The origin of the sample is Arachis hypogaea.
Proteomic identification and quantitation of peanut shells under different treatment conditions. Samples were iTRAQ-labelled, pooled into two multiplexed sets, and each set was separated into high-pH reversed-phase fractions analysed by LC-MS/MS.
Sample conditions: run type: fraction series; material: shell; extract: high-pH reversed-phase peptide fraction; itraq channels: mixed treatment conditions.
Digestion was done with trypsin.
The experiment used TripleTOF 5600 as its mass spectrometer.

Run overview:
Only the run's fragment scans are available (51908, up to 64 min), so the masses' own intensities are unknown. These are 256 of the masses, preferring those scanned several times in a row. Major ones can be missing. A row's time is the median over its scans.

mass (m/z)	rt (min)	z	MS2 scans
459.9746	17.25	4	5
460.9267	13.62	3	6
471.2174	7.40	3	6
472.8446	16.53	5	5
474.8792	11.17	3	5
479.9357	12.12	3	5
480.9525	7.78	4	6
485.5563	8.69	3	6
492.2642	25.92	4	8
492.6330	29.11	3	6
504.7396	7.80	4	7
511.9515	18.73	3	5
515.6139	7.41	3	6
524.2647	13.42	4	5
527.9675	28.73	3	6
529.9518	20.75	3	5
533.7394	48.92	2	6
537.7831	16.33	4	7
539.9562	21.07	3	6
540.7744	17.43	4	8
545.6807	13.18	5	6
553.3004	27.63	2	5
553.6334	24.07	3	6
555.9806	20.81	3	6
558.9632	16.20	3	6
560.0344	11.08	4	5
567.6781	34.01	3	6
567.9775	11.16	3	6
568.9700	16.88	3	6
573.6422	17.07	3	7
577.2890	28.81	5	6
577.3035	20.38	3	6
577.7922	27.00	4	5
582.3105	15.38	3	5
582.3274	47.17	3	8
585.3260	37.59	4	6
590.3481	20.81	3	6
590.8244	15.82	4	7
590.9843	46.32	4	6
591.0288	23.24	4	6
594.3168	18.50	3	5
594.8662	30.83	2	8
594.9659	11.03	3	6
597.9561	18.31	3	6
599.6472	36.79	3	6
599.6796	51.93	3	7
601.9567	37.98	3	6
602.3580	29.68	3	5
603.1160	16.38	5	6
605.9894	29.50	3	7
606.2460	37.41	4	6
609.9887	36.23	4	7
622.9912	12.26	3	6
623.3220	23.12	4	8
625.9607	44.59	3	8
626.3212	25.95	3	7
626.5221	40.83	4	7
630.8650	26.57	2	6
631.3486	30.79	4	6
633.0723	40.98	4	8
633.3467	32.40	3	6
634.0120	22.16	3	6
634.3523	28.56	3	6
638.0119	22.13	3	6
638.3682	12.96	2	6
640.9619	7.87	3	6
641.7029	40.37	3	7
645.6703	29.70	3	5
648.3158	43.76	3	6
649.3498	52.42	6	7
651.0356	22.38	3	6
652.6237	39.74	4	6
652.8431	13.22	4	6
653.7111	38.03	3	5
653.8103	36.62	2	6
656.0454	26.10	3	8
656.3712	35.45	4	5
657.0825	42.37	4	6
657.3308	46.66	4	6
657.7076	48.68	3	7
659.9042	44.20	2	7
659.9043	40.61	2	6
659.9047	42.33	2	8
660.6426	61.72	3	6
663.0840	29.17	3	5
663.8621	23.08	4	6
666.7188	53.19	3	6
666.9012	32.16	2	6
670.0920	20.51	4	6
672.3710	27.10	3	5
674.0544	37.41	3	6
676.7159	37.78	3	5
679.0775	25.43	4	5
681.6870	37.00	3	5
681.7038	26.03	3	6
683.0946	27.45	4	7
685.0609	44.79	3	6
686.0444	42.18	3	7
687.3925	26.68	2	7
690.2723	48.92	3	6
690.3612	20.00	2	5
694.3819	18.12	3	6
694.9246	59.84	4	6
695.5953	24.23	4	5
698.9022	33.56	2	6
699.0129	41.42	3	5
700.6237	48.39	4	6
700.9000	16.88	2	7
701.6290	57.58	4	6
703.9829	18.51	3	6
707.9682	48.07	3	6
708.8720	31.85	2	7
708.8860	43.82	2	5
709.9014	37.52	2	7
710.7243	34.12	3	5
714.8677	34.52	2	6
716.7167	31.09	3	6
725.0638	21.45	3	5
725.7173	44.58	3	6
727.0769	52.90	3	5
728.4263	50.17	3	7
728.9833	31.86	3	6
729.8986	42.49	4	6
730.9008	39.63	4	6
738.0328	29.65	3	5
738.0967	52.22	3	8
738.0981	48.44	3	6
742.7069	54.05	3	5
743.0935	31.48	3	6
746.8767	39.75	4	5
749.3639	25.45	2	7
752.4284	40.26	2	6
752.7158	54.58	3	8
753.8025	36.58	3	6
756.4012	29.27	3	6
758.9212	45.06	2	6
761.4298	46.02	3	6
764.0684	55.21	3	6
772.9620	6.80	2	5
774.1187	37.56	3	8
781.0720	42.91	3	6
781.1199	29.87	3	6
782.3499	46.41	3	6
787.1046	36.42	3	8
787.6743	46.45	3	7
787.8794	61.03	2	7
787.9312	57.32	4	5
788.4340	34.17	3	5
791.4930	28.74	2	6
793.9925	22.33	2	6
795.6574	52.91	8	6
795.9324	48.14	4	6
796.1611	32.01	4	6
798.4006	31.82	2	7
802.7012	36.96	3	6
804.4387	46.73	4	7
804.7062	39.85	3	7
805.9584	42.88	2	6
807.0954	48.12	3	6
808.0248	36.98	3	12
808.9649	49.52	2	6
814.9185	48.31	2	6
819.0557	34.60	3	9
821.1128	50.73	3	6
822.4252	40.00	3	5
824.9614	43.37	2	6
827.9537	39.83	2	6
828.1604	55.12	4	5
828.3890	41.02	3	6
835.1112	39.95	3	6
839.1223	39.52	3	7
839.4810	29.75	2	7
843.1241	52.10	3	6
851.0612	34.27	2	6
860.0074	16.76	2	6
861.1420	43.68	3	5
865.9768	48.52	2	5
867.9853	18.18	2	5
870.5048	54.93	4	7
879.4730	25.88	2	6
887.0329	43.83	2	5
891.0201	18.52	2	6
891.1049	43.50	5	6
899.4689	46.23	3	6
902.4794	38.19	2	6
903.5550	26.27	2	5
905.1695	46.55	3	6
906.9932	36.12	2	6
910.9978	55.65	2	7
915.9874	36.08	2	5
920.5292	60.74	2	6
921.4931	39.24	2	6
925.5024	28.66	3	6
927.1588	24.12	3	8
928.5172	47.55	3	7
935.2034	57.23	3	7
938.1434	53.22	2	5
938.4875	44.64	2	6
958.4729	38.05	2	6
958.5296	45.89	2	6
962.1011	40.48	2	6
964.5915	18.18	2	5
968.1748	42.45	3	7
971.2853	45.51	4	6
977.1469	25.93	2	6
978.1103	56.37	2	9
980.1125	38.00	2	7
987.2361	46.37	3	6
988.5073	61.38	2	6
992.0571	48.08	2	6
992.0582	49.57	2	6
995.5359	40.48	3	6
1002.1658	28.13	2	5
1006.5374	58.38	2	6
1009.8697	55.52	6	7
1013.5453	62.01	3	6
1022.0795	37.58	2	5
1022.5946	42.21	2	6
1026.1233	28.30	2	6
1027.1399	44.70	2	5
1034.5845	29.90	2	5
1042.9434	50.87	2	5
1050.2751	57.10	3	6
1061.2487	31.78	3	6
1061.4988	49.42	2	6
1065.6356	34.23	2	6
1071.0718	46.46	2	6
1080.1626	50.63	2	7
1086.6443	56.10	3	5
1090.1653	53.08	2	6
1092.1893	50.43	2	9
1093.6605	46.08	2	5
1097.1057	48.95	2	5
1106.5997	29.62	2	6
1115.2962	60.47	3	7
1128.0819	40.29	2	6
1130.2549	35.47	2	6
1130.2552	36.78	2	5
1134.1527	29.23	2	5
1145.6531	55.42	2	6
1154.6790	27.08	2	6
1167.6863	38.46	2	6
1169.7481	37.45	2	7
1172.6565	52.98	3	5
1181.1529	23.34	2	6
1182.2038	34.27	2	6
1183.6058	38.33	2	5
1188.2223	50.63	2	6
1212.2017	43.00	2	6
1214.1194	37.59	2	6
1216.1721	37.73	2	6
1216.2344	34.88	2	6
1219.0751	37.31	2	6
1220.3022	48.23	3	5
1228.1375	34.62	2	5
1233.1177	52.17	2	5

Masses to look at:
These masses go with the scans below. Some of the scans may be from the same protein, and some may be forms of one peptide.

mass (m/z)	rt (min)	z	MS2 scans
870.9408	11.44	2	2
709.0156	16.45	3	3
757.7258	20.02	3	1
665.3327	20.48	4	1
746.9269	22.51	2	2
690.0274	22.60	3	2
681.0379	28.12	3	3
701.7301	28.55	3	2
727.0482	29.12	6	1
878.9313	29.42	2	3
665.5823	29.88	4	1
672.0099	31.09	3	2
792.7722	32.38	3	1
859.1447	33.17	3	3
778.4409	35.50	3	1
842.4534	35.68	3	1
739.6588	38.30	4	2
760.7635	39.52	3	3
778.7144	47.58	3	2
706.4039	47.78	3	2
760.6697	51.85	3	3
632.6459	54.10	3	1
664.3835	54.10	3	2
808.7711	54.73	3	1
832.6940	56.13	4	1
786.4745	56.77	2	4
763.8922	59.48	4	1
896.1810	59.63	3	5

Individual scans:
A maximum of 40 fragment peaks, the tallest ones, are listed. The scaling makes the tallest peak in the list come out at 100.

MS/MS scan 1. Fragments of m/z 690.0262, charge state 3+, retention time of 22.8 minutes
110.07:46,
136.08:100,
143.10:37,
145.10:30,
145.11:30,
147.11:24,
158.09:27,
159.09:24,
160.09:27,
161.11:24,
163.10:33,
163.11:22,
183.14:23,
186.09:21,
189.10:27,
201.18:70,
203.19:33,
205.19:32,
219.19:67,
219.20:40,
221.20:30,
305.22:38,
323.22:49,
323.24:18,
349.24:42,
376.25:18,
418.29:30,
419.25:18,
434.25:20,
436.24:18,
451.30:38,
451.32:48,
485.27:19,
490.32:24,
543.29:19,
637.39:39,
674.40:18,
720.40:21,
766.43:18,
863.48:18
First choice: no reliable match

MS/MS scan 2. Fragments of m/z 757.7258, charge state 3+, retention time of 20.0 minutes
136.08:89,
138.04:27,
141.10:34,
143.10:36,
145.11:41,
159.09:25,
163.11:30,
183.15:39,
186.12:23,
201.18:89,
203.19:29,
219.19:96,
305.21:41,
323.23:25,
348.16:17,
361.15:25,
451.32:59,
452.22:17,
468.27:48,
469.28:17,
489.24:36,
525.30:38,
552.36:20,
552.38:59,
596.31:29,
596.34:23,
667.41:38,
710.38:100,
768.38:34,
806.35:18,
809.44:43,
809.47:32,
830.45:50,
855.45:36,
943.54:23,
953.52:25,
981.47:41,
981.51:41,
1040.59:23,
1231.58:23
First choice: (+304.21)-YGANVDGYSPIYDTK(+304.21), near certain, 99%
Fragment ions:
710.38: b4
136.08: imm. Y
451.32: y1
552.38: y2
830.45: y4
468.27: b1
809.44: b5
981.51: b7
305.21: tag ion
525.30: b2
489.24: int(PIYD)
1040.59: y6
943.54: y5
596.34: b3
1231.58: b9

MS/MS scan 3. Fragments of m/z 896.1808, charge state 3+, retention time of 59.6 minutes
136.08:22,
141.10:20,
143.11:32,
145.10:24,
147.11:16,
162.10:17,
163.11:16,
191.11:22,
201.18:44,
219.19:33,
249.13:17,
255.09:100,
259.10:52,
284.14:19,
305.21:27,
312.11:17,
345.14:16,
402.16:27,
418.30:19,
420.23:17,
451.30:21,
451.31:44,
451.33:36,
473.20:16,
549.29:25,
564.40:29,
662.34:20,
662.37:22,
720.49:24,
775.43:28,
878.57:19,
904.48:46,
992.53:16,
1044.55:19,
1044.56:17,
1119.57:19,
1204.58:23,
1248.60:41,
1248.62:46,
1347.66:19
First choice: (+304.21)-DELLESAGEVFTNVASGVLK(+304.21), very likely, 90%
Fragment ions:
904.48: b5
1248.62: b9
451.31: y1
564.40: y2
305.21: tag ion
549.29: b2
720.49: y4
662.37: b3
878.57: y6
1119.57: b8
1044.55: b7-H2O

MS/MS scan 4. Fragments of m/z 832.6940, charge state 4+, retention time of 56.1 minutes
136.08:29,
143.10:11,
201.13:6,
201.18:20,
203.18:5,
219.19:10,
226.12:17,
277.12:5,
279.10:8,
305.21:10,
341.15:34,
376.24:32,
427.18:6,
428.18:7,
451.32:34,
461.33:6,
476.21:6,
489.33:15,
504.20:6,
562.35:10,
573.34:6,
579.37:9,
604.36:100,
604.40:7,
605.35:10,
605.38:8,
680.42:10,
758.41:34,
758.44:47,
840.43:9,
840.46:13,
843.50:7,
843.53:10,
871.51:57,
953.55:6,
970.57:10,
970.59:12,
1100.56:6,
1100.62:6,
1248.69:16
First choice: (+304.21)-ALDPGLVYDISPQDYFEFLC(+57.02)TQK(+304.21), near certain, 99%
Fragment ions:
604.36: b3
871.51: b6
758.44: b5
341.15: int(PQD)
451.32: y1
376.24: b1
136.08: imm. Y
1248.69: b9
489.33: b2
840.46: y4
970.59: b7
305.21: tag ion
562.35: y2-NH3
680.42: y3
579.37: y2
279.10: int(YD)
428.18: int(SPQD)
504.20: int(PQDY)
1100.62: y6
953.55: y5
461.33: a2
277.12: int(FE)

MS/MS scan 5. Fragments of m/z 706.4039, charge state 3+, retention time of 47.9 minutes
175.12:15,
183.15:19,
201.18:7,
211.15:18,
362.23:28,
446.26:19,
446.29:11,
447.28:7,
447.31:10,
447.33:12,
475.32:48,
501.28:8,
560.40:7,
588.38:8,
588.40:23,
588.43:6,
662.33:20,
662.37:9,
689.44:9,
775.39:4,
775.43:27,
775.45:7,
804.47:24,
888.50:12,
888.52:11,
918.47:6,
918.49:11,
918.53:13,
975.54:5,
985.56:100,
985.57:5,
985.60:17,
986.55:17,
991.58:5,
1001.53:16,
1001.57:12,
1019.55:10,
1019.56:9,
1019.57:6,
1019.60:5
First choice: (+304.21)-GLLTDNTLPLLTDSALR, near certain, 99%
Fragment ions:
475.32: b2
362.23: b1
775.43: y7
804.47: b5
588.40: b3
662.33: y6
446.26: y4
175.12: y1
918.53: b6
447.33: a2
1001.57: b7-H2O
888.52: y8
689.44: b4
560.40: a3
1019.57: b7
991.58: a7
985.57: y9

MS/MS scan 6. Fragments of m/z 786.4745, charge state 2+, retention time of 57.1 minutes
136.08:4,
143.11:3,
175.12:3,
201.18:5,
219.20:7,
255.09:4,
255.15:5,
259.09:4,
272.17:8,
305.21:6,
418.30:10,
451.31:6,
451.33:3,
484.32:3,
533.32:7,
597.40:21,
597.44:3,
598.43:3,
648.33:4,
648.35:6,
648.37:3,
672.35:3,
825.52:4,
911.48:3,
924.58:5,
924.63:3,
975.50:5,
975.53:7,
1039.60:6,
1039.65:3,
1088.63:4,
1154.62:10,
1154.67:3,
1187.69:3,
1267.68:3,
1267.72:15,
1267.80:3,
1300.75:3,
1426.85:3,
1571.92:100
First choice: (+304.21)-LDDVIDLVIPR, near certain, 99%
Fragment ions:
1571.92: precursor
597.40: y5
418.30: b1
1154.62: y10
272.17: y2
533.32: b2
975.53: b6
1039.60: y9
648.35: b3
255.15: y2-NH3
924.58: y8
1088.63: b7
825.52: y7
1300.75: b9
484.32: y4
1187.69: b8

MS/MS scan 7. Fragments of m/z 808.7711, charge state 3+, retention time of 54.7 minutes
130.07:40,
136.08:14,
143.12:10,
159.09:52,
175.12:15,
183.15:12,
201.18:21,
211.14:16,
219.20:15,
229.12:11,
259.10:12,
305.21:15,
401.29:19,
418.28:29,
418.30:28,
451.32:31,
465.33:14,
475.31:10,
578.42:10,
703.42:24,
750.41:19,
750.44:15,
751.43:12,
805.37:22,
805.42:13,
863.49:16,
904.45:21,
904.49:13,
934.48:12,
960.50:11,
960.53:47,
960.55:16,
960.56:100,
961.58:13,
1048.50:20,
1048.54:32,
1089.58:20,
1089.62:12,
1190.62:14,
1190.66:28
First choice: (+304.21)-LGLDC(+57.02)ANWTEPIYADLLR, near certain, 99%
Fragment ions:
159.09: imm. W
1048.54: b7
1190.66: y10
418.30: b1
703.42: b4
1089.58: y9
750.41: y6
401.29: y3
960.55: y8
863.49: y7
175.12: y1
934.48: b6
475.31: b2

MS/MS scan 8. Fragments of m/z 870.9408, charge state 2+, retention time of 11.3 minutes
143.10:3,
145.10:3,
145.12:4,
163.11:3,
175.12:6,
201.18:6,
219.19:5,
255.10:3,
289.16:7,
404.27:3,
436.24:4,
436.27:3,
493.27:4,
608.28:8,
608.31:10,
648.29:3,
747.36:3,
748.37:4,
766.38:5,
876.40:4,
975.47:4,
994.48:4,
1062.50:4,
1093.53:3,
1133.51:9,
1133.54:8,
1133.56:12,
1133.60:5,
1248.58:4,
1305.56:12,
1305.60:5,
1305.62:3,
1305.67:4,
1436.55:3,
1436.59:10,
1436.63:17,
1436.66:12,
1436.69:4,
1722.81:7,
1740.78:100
First choice: (+304.21)-MGDASVEVTEENR, near certain, 99%
Fragment ions:
608.31: b3
1133.54: y10
289.16: y2
175.12: y1
766.38: b5
1305.60: y12
748.37: b5-H2O
493.27: b2
876.40: y7
1062.50: y9
994.48: b7
1248.58: y11
975.47: y8
747.36: y6
1305.62: b10-H2O
648.29: y5
1093.53: b8

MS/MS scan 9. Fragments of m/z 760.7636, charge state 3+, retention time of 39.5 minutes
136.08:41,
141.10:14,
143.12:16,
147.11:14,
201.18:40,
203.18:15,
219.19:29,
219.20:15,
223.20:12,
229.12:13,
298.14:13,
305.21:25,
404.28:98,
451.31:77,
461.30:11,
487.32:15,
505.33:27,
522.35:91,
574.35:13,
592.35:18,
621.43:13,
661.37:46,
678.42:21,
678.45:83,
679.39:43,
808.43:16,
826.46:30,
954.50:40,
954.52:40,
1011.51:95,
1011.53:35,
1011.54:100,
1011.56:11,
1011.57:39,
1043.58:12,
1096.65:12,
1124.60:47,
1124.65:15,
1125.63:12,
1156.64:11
First choice: (+304.21)-VTSSFQGIIDSYGVAK(+304.21), near certain, 99%
Fragment ions:
1011.54: b7
404.28: b1
522.35: y2
678.45: y4
451.31: y1
679.39: b4
136.08: imm. Y
954.52: b6
826.46: b5
505.33: b2
305.21: tag ion
592.35: b3
1124.65: b8
487.32: b2-H2O
574.35: b3-H2O
621.43: y3
1043.58: y7
1156.64: y8

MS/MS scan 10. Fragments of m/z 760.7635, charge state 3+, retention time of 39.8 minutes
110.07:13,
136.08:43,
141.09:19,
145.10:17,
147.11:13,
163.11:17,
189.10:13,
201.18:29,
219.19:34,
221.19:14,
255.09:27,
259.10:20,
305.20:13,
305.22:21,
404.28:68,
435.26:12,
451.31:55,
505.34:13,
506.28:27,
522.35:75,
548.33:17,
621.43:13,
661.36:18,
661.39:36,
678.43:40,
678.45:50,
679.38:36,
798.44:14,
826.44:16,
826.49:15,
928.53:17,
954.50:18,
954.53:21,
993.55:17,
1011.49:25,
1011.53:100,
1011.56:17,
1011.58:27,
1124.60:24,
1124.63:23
The same precursor as scan 9 and at about the same time. Shared peaks include scan 9's b2, b6, b7, b8, y1, y2, y3 and y4.
First choice: (+304.21)-VTSSFQGIIDSYGVAK(+304.21), near certain, 99%
Fragment ions:
522.35: y2
404.28: b1
451.31: y1
678.45: y4
136.08: imm. Y
661.39: b4-H2O
1124.63: b8
954.53: b6
1011.56: b7
928.53: y6
505.34: b2
621.43: y3

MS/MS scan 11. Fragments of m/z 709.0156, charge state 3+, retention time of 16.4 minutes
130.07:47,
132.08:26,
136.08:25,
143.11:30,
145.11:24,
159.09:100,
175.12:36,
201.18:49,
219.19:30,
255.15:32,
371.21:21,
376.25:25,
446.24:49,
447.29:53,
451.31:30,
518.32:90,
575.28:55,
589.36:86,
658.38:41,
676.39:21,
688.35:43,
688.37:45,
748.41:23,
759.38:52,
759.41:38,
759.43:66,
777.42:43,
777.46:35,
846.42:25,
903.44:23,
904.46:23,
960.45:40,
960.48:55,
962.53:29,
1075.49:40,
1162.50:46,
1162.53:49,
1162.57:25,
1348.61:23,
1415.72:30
First choice: (+304.21)-AAAASTWSDGGSAIESSPR, near certain, 99%
Fragment ions:
159.09: imm. W
518.32: b3
589.36: b4
759.43: b6-H2O
575.28: y5
960.48: y10
447.29: b2
446.24: y4
1162.53: y12
688.35: y6
658.38: b5-H2O
1075.49: y11
759.41: y7
175.12: y1
376.25: b1
846.42: y8
903.44: y9
1348.61: y13
676.39: b5

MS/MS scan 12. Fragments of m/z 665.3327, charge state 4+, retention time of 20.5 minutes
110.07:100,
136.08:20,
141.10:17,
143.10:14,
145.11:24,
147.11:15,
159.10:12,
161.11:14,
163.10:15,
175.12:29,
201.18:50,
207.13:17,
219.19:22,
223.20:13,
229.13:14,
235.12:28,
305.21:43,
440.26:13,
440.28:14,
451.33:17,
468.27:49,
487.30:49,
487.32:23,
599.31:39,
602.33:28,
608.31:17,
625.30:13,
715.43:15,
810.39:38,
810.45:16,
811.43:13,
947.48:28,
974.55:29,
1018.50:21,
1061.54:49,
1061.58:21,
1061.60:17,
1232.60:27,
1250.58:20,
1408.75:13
First choice: (+304.21)-YMPNHAMTPHISGTTIDAQLR, very likely, 90%
Fragment ions:
110.07: imm. H
1061.54: y10
468.27: b1
487.30: y4
305.21: tag ion
599.31: b2
175.12: y1
602.33: y5
947.48: b5
1232.60: b8-H2O
1018.50: b6
1250.58: b8
136.08: imm. Y
440.28: a1
1408.75: y13

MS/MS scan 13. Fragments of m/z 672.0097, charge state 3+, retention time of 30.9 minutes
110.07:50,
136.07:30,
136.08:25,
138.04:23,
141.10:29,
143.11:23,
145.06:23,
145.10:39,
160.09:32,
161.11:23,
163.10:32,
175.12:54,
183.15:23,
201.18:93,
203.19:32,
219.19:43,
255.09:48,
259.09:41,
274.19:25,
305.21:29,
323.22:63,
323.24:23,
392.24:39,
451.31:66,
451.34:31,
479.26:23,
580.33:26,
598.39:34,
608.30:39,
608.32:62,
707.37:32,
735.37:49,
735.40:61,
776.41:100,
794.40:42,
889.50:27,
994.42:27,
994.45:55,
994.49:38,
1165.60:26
First choice: (+304.21)-SSEVSLISGDFEGQVR, very likely, 90%
Fragment ions:
776.41: b5-H2O
608.32: b3
994.45: y9
175.12: y1
735.37: y6
794.40: b5
392.24: b1
707.37: b4
889.50: b6-H2O
580.33: a3
274.19: y2

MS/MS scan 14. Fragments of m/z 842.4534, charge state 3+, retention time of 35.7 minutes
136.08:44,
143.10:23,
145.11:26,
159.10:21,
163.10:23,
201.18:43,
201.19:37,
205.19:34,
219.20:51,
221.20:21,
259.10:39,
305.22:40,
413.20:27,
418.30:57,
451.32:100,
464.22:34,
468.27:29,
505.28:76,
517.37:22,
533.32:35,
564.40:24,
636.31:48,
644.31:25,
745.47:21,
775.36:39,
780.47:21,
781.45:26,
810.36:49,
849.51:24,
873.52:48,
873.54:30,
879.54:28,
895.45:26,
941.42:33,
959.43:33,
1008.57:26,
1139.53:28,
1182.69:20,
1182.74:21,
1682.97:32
First choice: (+304.21)-YIAENLPWIQYHELK(+304.21), likely, 75%; (+304.21)-IHPERWEFANDDFIK(+304.21), long shot, 10%
More than one sequence is compatible with the scan.
Fragment ions for the leading candidate:
451.32: y1
136.08: imm. Y
468.27: b1
781.45: b4
1008.57: b6
564.40: y2

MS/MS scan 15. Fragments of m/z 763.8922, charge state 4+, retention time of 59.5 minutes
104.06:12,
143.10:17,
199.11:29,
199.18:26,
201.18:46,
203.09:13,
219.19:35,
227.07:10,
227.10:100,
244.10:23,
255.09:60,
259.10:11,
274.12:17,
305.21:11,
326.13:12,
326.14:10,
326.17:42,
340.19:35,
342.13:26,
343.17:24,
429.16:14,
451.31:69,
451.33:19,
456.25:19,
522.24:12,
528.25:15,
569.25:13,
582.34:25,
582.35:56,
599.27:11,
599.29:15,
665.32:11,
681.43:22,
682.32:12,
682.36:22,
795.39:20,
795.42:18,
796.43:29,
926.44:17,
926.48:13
First choice: ILNDPELMAAFSDPEVMAALQDVMK(+304.21), very likely, 90%
Fragment ions:
451.31: y1
582.35: y2
326.17: int(PEV)
340.19: int(PEL)
342.13: int(DPE)
199.18: a2
681.43: y3
456.25: b4
795.42: b7
274.12: int(MAA)
429.16: int(SDPE)
926.48: b8
104.06: imm. M
665.32: b6-NH3

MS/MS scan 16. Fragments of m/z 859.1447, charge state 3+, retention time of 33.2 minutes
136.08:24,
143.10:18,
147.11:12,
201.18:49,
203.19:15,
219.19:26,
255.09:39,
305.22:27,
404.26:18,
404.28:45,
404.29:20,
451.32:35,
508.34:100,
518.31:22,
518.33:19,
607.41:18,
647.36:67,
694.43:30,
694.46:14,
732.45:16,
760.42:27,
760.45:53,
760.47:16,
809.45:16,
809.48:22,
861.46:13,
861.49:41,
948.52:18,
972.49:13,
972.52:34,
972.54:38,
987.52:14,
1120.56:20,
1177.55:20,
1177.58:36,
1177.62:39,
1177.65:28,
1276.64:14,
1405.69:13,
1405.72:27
First choice: (+304.21)-VNEITSGN(+0.98)GVEVVYDSVGK(+304.21), very likely, 90%
Fragment ions:
508.34: y2
647.36: b3
760.45: b4
404.28: b1
861.49: b5
1177.62: b9
972.54: y6
451.32: y1
694.43: y4
1405.72: b11
136.08: imm. Y
809.48: y5
1120.56: b8
518.33: b2
948.52: b6
607.41: y3

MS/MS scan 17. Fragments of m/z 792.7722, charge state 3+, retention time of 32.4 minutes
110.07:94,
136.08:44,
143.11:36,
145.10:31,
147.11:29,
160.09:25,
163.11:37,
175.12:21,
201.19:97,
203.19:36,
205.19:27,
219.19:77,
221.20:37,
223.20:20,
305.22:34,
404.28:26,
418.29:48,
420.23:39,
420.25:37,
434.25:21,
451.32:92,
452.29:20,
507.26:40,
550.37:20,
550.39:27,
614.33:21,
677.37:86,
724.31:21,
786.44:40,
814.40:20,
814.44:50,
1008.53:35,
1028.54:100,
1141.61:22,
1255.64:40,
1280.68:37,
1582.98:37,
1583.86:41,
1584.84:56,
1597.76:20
First choice: (+304.21)-N(+0.98)SLGHVDLNIDDLDVK(+304.21), near certain, 99%
Fragment ions:
1028.54: b7
451.32: y1
677.37: b4
814.44: b5
1255.64: b9
786.44: a5
507.26: b2
420.25: b1
550.39: y2
1141.61: b8

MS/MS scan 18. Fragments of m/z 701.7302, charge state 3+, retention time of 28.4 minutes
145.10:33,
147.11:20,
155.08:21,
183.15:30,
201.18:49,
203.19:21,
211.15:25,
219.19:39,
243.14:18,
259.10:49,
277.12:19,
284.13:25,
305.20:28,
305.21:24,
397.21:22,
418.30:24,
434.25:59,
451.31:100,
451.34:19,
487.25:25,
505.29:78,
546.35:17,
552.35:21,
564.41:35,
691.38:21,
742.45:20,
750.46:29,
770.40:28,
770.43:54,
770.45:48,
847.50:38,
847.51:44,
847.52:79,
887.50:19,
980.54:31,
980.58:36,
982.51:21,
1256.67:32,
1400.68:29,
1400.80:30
First choice: (+304.21)-EAPPAPLFEPGELK(+304.21), near certain, 99%
Fragment ions:
451.31: y1
847.52: y5
505.29: b2
434.25: b1
770.43: b5
980.58: b7
564.41: y2
1256.67: b9
750.46: y4
487.25: int(PLFE)

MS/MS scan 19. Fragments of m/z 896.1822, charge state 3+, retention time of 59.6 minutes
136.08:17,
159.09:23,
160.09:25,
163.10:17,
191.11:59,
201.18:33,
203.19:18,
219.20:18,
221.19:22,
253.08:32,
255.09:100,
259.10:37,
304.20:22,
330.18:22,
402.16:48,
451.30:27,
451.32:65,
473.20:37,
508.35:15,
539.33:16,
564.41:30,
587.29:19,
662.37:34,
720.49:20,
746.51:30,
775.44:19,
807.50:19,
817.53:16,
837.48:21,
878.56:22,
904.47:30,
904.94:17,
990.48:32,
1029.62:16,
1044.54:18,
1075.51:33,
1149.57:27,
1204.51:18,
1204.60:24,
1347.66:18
Same precursor as scan 3 and at about the same time. The peaks in common include scan 3's b3, y1, y2, y4 and y6.
First choice: (+304.21)-DELLESAGEVFTNVASGVLK(+304.21), very likely, 90%
Fragment ions:
451.32: y1
662.37: b3
564.41: y2
878.56: y6
720.49: y4
775.44: b4
1044.54: b7-H2O

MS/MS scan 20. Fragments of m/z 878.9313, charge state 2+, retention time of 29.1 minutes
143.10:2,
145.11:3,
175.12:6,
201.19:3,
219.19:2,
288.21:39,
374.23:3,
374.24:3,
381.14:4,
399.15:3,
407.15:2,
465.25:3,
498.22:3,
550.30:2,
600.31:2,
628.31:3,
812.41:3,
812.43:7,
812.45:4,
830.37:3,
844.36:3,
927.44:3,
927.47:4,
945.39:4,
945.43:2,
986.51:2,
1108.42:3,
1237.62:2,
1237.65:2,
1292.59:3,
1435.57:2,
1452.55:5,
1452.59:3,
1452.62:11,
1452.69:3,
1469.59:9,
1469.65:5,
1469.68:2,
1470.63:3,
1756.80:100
First choice: (+304.21)-C(+57.02)YSDDYVFDIR, near certain, 99%
Fragment ions:
288.21: y2
812.43: y6
175.12: y1
1469.65: b9
945.39: b5
927.47: y7
465.25: b1
628.31: b2
830.37: b4
1292.59: y10
600.31: a2
550.30: y4

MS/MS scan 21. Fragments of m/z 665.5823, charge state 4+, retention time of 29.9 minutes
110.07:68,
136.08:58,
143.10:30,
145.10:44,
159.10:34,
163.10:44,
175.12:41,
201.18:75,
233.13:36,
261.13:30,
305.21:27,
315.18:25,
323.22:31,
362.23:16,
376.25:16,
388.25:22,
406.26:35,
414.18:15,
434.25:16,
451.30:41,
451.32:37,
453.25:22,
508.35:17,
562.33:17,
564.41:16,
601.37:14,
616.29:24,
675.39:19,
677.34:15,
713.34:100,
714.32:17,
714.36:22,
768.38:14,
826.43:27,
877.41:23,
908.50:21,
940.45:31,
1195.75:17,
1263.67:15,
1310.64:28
First choice: (+304.21)-TPEEFHAGHAPGAINIPYMFR, very likely, 90%
Fragment ions:
713.34: y5
110.07: imm. H
136.08: imm. Y
175.12: y1
406.26: b1
940.45: y7
1310.64: b9
826.43: y6
305.21: tag ion
616.29: y4
414.18: int(EFH)
768.38: b12++

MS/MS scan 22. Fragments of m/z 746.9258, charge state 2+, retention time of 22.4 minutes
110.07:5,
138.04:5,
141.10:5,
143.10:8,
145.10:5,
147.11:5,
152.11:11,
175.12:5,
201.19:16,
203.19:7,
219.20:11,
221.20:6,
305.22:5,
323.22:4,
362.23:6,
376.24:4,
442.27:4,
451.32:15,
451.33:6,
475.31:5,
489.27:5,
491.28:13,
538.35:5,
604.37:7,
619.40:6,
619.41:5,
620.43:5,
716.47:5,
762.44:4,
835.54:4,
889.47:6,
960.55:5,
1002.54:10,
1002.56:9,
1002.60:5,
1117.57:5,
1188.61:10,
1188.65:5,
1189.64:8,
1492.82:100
First choice: (+304.21)-ADLSAIESQVR, near certain, 99%
Fragment ions:
491.28: b2
1002.56: y9
604.37: b3
889.47: y8
489.27: y4
175.12: y1
1117.57: y10
376.24: b1
762.44: b5

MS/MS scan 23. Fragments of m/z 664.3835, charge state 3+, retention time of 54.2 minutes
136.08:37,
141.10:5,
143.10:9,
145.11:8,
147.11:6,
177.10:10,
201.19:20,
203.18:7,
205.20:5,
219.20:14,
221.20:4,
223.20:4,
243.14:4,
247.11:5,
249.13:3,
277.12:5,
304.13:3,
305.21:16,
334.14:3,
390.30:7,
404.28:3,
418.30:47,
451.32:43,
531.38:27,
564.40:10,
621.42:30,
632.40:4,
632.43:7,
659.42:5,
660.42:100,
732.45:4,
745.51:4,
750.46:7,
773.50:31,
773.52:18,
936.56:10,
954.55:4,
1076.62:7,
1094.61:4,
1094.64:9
First choice: (+304.21)-ILEIYTGFEGLK(+304.21), near certain, 99%
Fragment ions:
660.42: b3
418.30: b1
451.32: y1
773.50: b4
621.42: y3
531.38: b2
305.21: tag ion
936.56: b5
564.40: y2
1094.64: b7
750.46: y4
390.30: a1
1076.62: b7-H2O
632.43: a3
277.12: int(FE)
954.55: y6
243.14: int(LE)
732.45: y4-H2O
745.51: a4

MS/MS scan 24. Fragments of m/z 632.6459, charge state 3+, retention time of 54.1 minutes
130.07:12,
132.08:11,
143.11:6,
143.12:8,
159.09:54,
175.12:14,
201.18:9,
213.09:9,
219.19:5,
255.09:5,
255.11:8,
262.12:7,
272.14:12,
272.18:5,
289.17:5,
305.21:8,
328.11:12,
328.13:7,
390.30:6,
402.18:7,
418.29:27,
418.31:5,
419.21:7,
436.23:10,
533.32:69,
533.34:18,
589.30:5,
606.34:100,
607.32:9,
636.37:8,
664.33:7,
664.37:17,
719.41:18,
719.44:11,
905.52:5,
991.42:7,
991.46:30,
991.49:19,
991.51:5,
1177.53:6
First choice: (+304.21)-IDMPDDWIGIFNR, near certain, 99%
Fragment ions:
606.34: y5
533.32: b2
159.09: imm. W
991.46: b6
418.29: b1
719.41: y6
664.37: b3
328.11: int(PDD)
272.14: y2-NH3
436.23: y3
305.21: tag ion
636.37: a3
419.21: y3-NH3
390.30: a1
1177.53: b7
289.17: y2
589.30: y5-NH3

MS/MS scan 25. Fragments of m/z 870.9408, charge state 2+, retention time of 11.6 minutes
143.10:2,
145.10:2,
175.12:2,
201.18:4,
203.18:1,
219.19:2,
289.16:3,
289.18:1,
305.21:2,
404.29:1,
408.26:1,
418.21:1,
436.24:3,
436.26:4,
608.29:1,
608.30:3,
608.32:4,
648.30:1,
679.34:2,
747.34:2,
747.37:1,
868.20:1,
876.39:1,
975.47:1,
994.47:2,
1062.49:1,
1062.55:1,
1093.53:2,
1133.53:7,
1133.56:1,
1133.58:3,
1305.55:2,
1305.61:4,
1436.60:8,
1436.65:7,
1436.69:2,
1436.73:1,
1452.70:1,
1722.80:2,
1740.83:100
Same precursor as scan 8 and at about the same time. Recurring here: scan 8's y2, y5, y6, y7, y8, y9, y10 and y12.
First choice: (+304.21)-MGDASVEVTEENR, near certain, 99%
Fragment ions:
1740.83: precursor
1133.53: y10
1305.61: y12
436.26: b1
289.16: y2
608.30: b3
994.47: b7
679.34: b4
1093.53: b8
175.12: y1
305.21: tag ion
1452.70: b11
648.30: y5
408.26: a1
1062.49: y9
975.47: y8
876.39: y7
747.37: y6

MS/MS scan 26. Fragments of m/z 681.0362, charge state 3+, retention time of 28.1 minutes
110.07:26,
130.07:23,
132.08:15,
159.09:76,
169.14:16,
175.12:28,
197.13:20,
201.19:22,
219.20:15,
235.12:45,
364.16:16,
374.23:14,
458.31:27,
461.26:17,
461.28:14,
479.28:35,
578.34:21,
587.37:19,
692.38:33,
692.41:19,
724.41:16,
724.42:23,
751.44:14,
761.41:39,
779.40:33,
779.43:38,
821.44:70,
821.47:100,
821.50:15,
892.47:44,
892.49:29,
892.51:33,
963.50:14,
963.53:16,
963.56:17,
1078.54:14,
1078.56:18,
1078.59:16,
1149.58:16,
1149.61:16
First choice: (+304.21)-SSVNSIAWAPHELGLR, near certain, 99%
Fragment ions:
821.47: y7
159.09: imm. W
235.12: int(PH)
761.41: b5-H2O
779.43: b5
479.28: b2
692.38: b4
892.51: b6
892.49: y8
175.12: y1
458.31: y4
110.07: imm. H
578.34: b3
461.26: b2-H2O
724.41: y6
963.53: b7
1149.61: b8
364.16: int(PHE)
1078.59: y9

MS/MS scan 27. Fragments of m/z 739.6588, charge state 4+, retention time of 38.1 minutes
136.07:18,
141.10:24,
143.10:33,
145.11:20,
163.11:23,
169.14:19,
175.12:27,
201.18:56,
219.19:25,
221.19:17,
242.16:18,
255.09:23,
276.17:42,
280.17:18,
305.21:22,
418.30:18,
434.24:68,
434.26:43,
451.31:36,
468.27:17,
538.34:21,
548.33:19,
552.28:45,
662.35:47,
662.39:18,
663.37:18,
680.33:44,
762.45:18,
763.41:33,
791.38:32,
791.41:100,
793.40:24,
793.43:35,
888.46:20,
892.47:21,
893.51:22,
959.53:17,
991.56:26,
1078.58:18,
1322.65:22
First choice: (+304.21)-ELDEPVTLK(+304.21)DESVVLQFETR, near certain, 99%
Fragment ions:
791.41: b4
662.35: b3
552.28: y4
680.33: y5
276.17: y2
793.43: y6
763.41: a4
175.12: y1
991.56: y8
305.21: tag ion
1322.65: y11
888.46: b5
1078.58: y9

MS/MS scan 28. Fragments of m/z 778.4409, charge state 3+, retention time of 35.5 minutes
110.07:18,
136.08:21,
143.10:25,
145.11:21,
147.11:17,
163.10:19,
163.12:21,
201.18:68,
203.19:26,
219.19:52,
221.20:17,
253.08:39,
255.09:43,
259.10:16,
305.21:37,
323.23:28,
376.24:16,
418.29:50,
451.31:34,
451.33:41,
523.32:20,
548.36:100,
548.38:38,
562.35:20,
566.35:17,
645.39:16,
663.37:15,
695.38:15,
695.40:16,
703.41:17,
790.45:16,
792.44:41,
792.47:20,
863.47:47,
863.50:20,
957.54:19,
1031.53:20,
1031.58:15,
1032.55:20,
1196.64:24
First choice: (+304.21)-ISGTEAVSFFQGSGLPK(+304.21), very likely, 90%
Fragment ions:
418.29: b1
863.47: b6
792.44: b5
451.33: y1
548.38: y2
305.21: tag ion
1196.64: b9
562.35: b3
645.39: b4-H2O
1031.58: b8-H2O

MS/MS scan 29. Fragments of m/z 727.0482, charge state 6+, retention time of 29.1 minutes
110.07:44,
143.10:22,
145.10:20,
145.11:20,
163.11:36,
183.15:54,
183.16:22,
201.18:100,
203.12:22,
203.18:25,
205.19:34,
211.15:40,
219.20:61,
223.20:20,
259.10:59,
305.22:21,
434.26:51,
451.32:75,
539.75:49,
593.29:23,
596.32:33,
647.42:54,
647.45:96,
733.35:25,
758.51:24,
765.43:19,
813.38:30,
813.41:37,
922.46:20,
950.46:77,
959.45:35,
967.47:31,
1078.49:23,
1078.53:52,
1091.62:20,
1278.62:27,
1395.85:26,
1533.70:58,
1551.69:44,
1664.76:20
First choice: (+304.21)-EYESHQLSGESMETPLLQDQELLGDSGK(+304.21)PVK(+304.21), very likely, 90%
Fragment ions:
647.45: y3
950.46: b5
451.32: y1
1533.70: b11-H2O
183.15: int(PL-CO)
434.26: b1
539.75: b6++
1551.69: b11
110.07: imm. H
211.15: int(PL)
813.38: b4
1278.62: b8
1395.85: y8
1078.49: b6
922.46: a5
1664.76: b12-H2O

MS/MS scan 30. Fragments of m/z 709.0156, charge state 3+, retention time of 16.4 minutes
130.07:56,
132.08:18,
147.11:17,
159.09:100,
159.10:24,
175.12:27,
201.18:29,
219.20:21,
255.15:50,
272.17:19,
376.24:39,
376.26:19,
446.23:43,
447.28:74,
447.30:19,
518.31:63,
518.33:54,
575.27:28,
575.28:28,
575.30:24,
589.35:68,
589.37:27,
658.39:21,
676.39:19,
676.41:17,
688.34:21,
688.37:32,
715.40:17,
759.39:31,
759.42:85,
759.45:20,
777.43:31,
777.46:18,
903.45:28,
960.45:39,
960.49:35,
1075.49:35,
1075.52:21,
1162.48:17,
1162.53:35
The same precursor as scan 11 and at about the same time. Recurring here: scan 11's y1, y5, y6, y7, y9, y10, y11 and y12.
First choice: (+304.21)-AAAASTWSDGGSAIESSPR, near certain, 99%
Fragment ions:
159.09: imm. W
759.42: b6-H2O
447.28: b2
589.35: b4
518.33: b3
255.15: y2-NH3
446.23: y4
376.24: b1
1162.53: y12
960.49: y10
1075.49: y11
688.37: y6
777.43: b6
759.39: y7
575.28: y5
903.45: y9
175.12: y1
658.39: b5-H2O
676.39: b5
272.17: y2

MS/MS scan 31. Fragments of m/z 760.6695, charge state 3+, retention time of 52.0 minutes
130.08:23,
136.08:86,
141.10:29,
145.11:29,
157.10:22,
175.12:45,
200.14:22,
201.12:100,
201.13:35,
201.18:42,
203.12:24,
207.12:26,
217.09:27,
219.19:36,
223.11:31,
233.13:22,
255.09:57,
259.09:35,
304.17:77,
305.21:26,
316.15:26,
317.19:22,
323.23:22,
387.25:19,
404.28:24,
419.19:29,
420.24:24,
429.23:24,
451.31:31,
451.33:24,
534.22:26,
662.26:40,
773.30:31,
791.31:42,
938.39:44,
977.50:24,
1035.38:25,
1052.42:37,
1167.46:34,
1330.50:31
First choice: unknown

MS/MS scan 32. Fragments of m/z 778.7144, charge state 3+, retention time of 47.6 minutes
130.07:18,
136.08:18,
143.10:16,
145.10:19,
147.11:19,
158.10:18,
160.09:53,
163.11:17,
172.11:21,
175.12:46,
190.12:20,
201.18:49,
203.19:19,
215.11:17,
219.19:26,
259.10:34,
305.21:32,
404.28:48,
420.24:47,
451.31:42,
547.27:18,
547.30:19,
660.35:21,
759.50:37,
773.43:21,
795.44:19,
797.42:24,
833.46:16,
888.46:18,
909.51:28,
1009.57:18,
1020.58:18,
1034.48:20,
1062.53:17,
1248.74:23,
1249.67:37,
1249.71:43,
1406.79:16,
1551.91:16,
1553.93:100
First choice: (+304.21)-VC(+57.02)WTGGC(+57.02)FSSDILSAVDR, very likely, 90%
Fragment ions:
404.28: b1
175.12: y1
305.21: tag ion
660.35: y6
773.43: y7
888.46: y8
1062.53: y10

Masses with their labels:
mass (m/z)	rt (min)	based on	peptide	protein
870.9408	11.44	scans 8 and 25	(+304.21)-MGDASVEVTEENR	STI1 domain-containing protein (A0A445ERB3)
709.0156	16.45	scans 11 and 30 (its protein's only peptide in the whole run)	(+304.21)-AAAASTWSDGGSAIESSPR	dynamin GTPase (A0A445AYL0) (rests on one peptide)
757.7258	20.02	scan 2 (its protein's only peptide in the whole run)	(+304.21)-YGANVDGYSPIYDTK(+304.21)	Photosystem II 10 kDa polypeptide, chloroplastic (A0A445CH92) (rests on one peptide)
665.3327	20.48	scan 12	(+304.21)-YMPNHAMTPHISGTTIDAQLR	Formate dehydrogenase, mitochondrial (A0A444Z225)
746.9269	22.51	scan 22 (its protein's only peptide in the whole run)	(+304.21)-ADLSAIESQVR	RING-type E3 ubiquitin transferase (A0A445EVD3) (rests on one peptide)
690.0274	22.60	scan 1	unknown	-
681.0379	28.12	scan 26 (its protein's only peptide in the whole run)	(+304.21)-SSVNSIAWAPHELGLR	Phosphatidate cytidylyltransferase (A0A445C3C3) (rests on one peptide)
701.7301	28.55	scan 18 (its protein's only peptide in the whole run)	(+304.21)-EAPPAPLFEPGELK(+304.21)	PA domain-containing protein (A0A445D6A2) (rests on one peptide)
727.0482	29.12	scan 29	(+304.21)-EYESHQLSGESMETPLLQDQELLGDSGK(+304.21)PVK(+304.21)	V-type proton ATPase subunit a (A0A445A8H3)
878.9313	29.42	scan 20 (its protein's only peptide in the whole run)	(+304.21)-C(+57.02)YSDDYVFDIR	Serine carboxypeptidase-like (A0A445EBI8) (rests on one peptide)
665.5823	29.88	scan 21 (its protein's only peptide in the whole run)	(+304.21)-TPEEFHAGHAPGAINIPYMFR	Rhodanese domain-containing protein (A0A444WUW5) (rests on one peptide)
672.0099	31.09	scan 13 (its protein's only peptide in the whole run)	(+304.21)-SSEVSLISGDFEGQVR	Galacturonokinase (A0A445A032) (rests on one peptide)
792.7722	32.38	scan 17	(+304.21)-N(+0.98)SLGHVDLNIDDLDVK(+304.21)	V-type proton ATPase subunit a (A0A445A8H3)
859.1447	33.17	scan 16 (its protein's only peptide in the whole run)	(+304.21)-VNEITSGN(+0.98)GVEVVYDSVGK(+304.21)	Probable quinone oxidoreductase (A0A445C0E7) (rests on one peptide)
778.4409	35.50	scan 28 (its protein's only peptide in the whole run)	(+304.21)-ISGTEAVSFFQGSGLPK(+304.21)	Uncharacterized protein (A0A444YG39) (rests on one peptide)
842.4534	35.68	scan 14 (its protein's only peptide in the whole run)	(+304.21)-YIAENLPWIQYHELK(+304.21) (uncertain)	AB hydrolase-1 domain-containing protein (A0A445E760), if the peptide is right (rests on one peptide)
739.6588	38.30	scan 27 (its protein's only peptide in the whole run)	(+304.21)-ELDEPVTLK(+304.21)DESVVLQFETR	Calnexin homolog (A0A445DT61) (rests on one peptide)
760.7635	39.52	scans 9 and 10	(+304.21)-VTSSFQGIIDSYGVAK(+304.21)	V-type proton ATPase subunit a (A0A445A8H3)
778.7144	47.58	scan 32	(+304.21)-VC(+57.02)WTGGC(+57.02)FSSDILSAVDR	Subtilisin-like protease SBT1.3 (A0A444XX17)
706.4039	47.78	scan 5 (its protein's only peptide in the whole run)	(+304.21)-GLLTDNTLPLLTDSALR	SAM domain-containing protein (A0A444X4N2) (rests on one peptide)
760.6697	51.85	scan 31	unknown	-
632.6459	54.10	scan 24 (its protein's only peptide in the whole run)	(+304.21)-IDMPDDWIGIFNR	FAD dependent oxidoreductase domain-containing protein (A0A444XYK1) (rests on one peptide)
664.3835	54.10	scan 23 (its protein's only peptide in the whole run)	(+304.21)-ILEIYTGFEGLK(+304.21)	caffeate O-methyltransferase (A0A445B683) (rests on one peptide)
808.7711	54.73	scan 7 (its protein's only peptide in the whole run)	(+304.21)-LGLDC(+57.02)ANWTEPIYADLLR	CBBY-like protein (A0A445DIT7) (rests on one peptide)
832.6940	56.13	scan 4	(+304.21)-ALDPGLVYDISPQDYFEFLC(+57.02)TQK(+304.21)	Subtilisin-like protease SBT1.3 (A0A444XX17)
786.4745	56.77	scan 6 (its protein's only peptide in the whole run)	(+304.21)-LDDVIDLVIPR	Delta-1-pyrroline-5-carboxylate synthase (A0A445DQM8) (rests on one peptide)
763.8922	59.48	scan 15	ILNDPELMAAFSDPEVMAALQDVMK(+304.21)	STI1 domain-containing protein (A0A445ERB3)
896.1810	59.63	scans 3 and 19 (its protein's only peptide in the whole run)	(+304.21)-DELLESAGEVFTNVASGVLK(+304.21)	Probable quinone oxidoreductase (A0A445C0E7) (rests on one peptide)

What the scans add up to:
- Scans 3, 16 and 19: 2 peptides of Probable quinone oxidoreductase (Ahy_A08g040710, A0A445C0E7). These scans cover residues 252-270 and 324-343 of its 375 residues.
- Scans 4 and 32: 2 peptides of Subtilisin-like protease SBT1.3 (Ahy_B09g100183, A0A444XX17). These scans cover residues 271-288 and 633-655 of its 785 residues.
- Scans 8, 15 and 25: 2 peptides of STI1 domain-containing protein (Ahy_A01g002628, A0A445ERB3). These scans cover residues 103-115 and 336-360 of its 389 residues.
- Scans 9, 10, 17 and 29: 3 peptides of V-type proton ATPase subunit a (Ahy_B03g068060, A0A445A8H3). These scans cover residues 93-108, 160-190 and 393-408 of its 820 residues.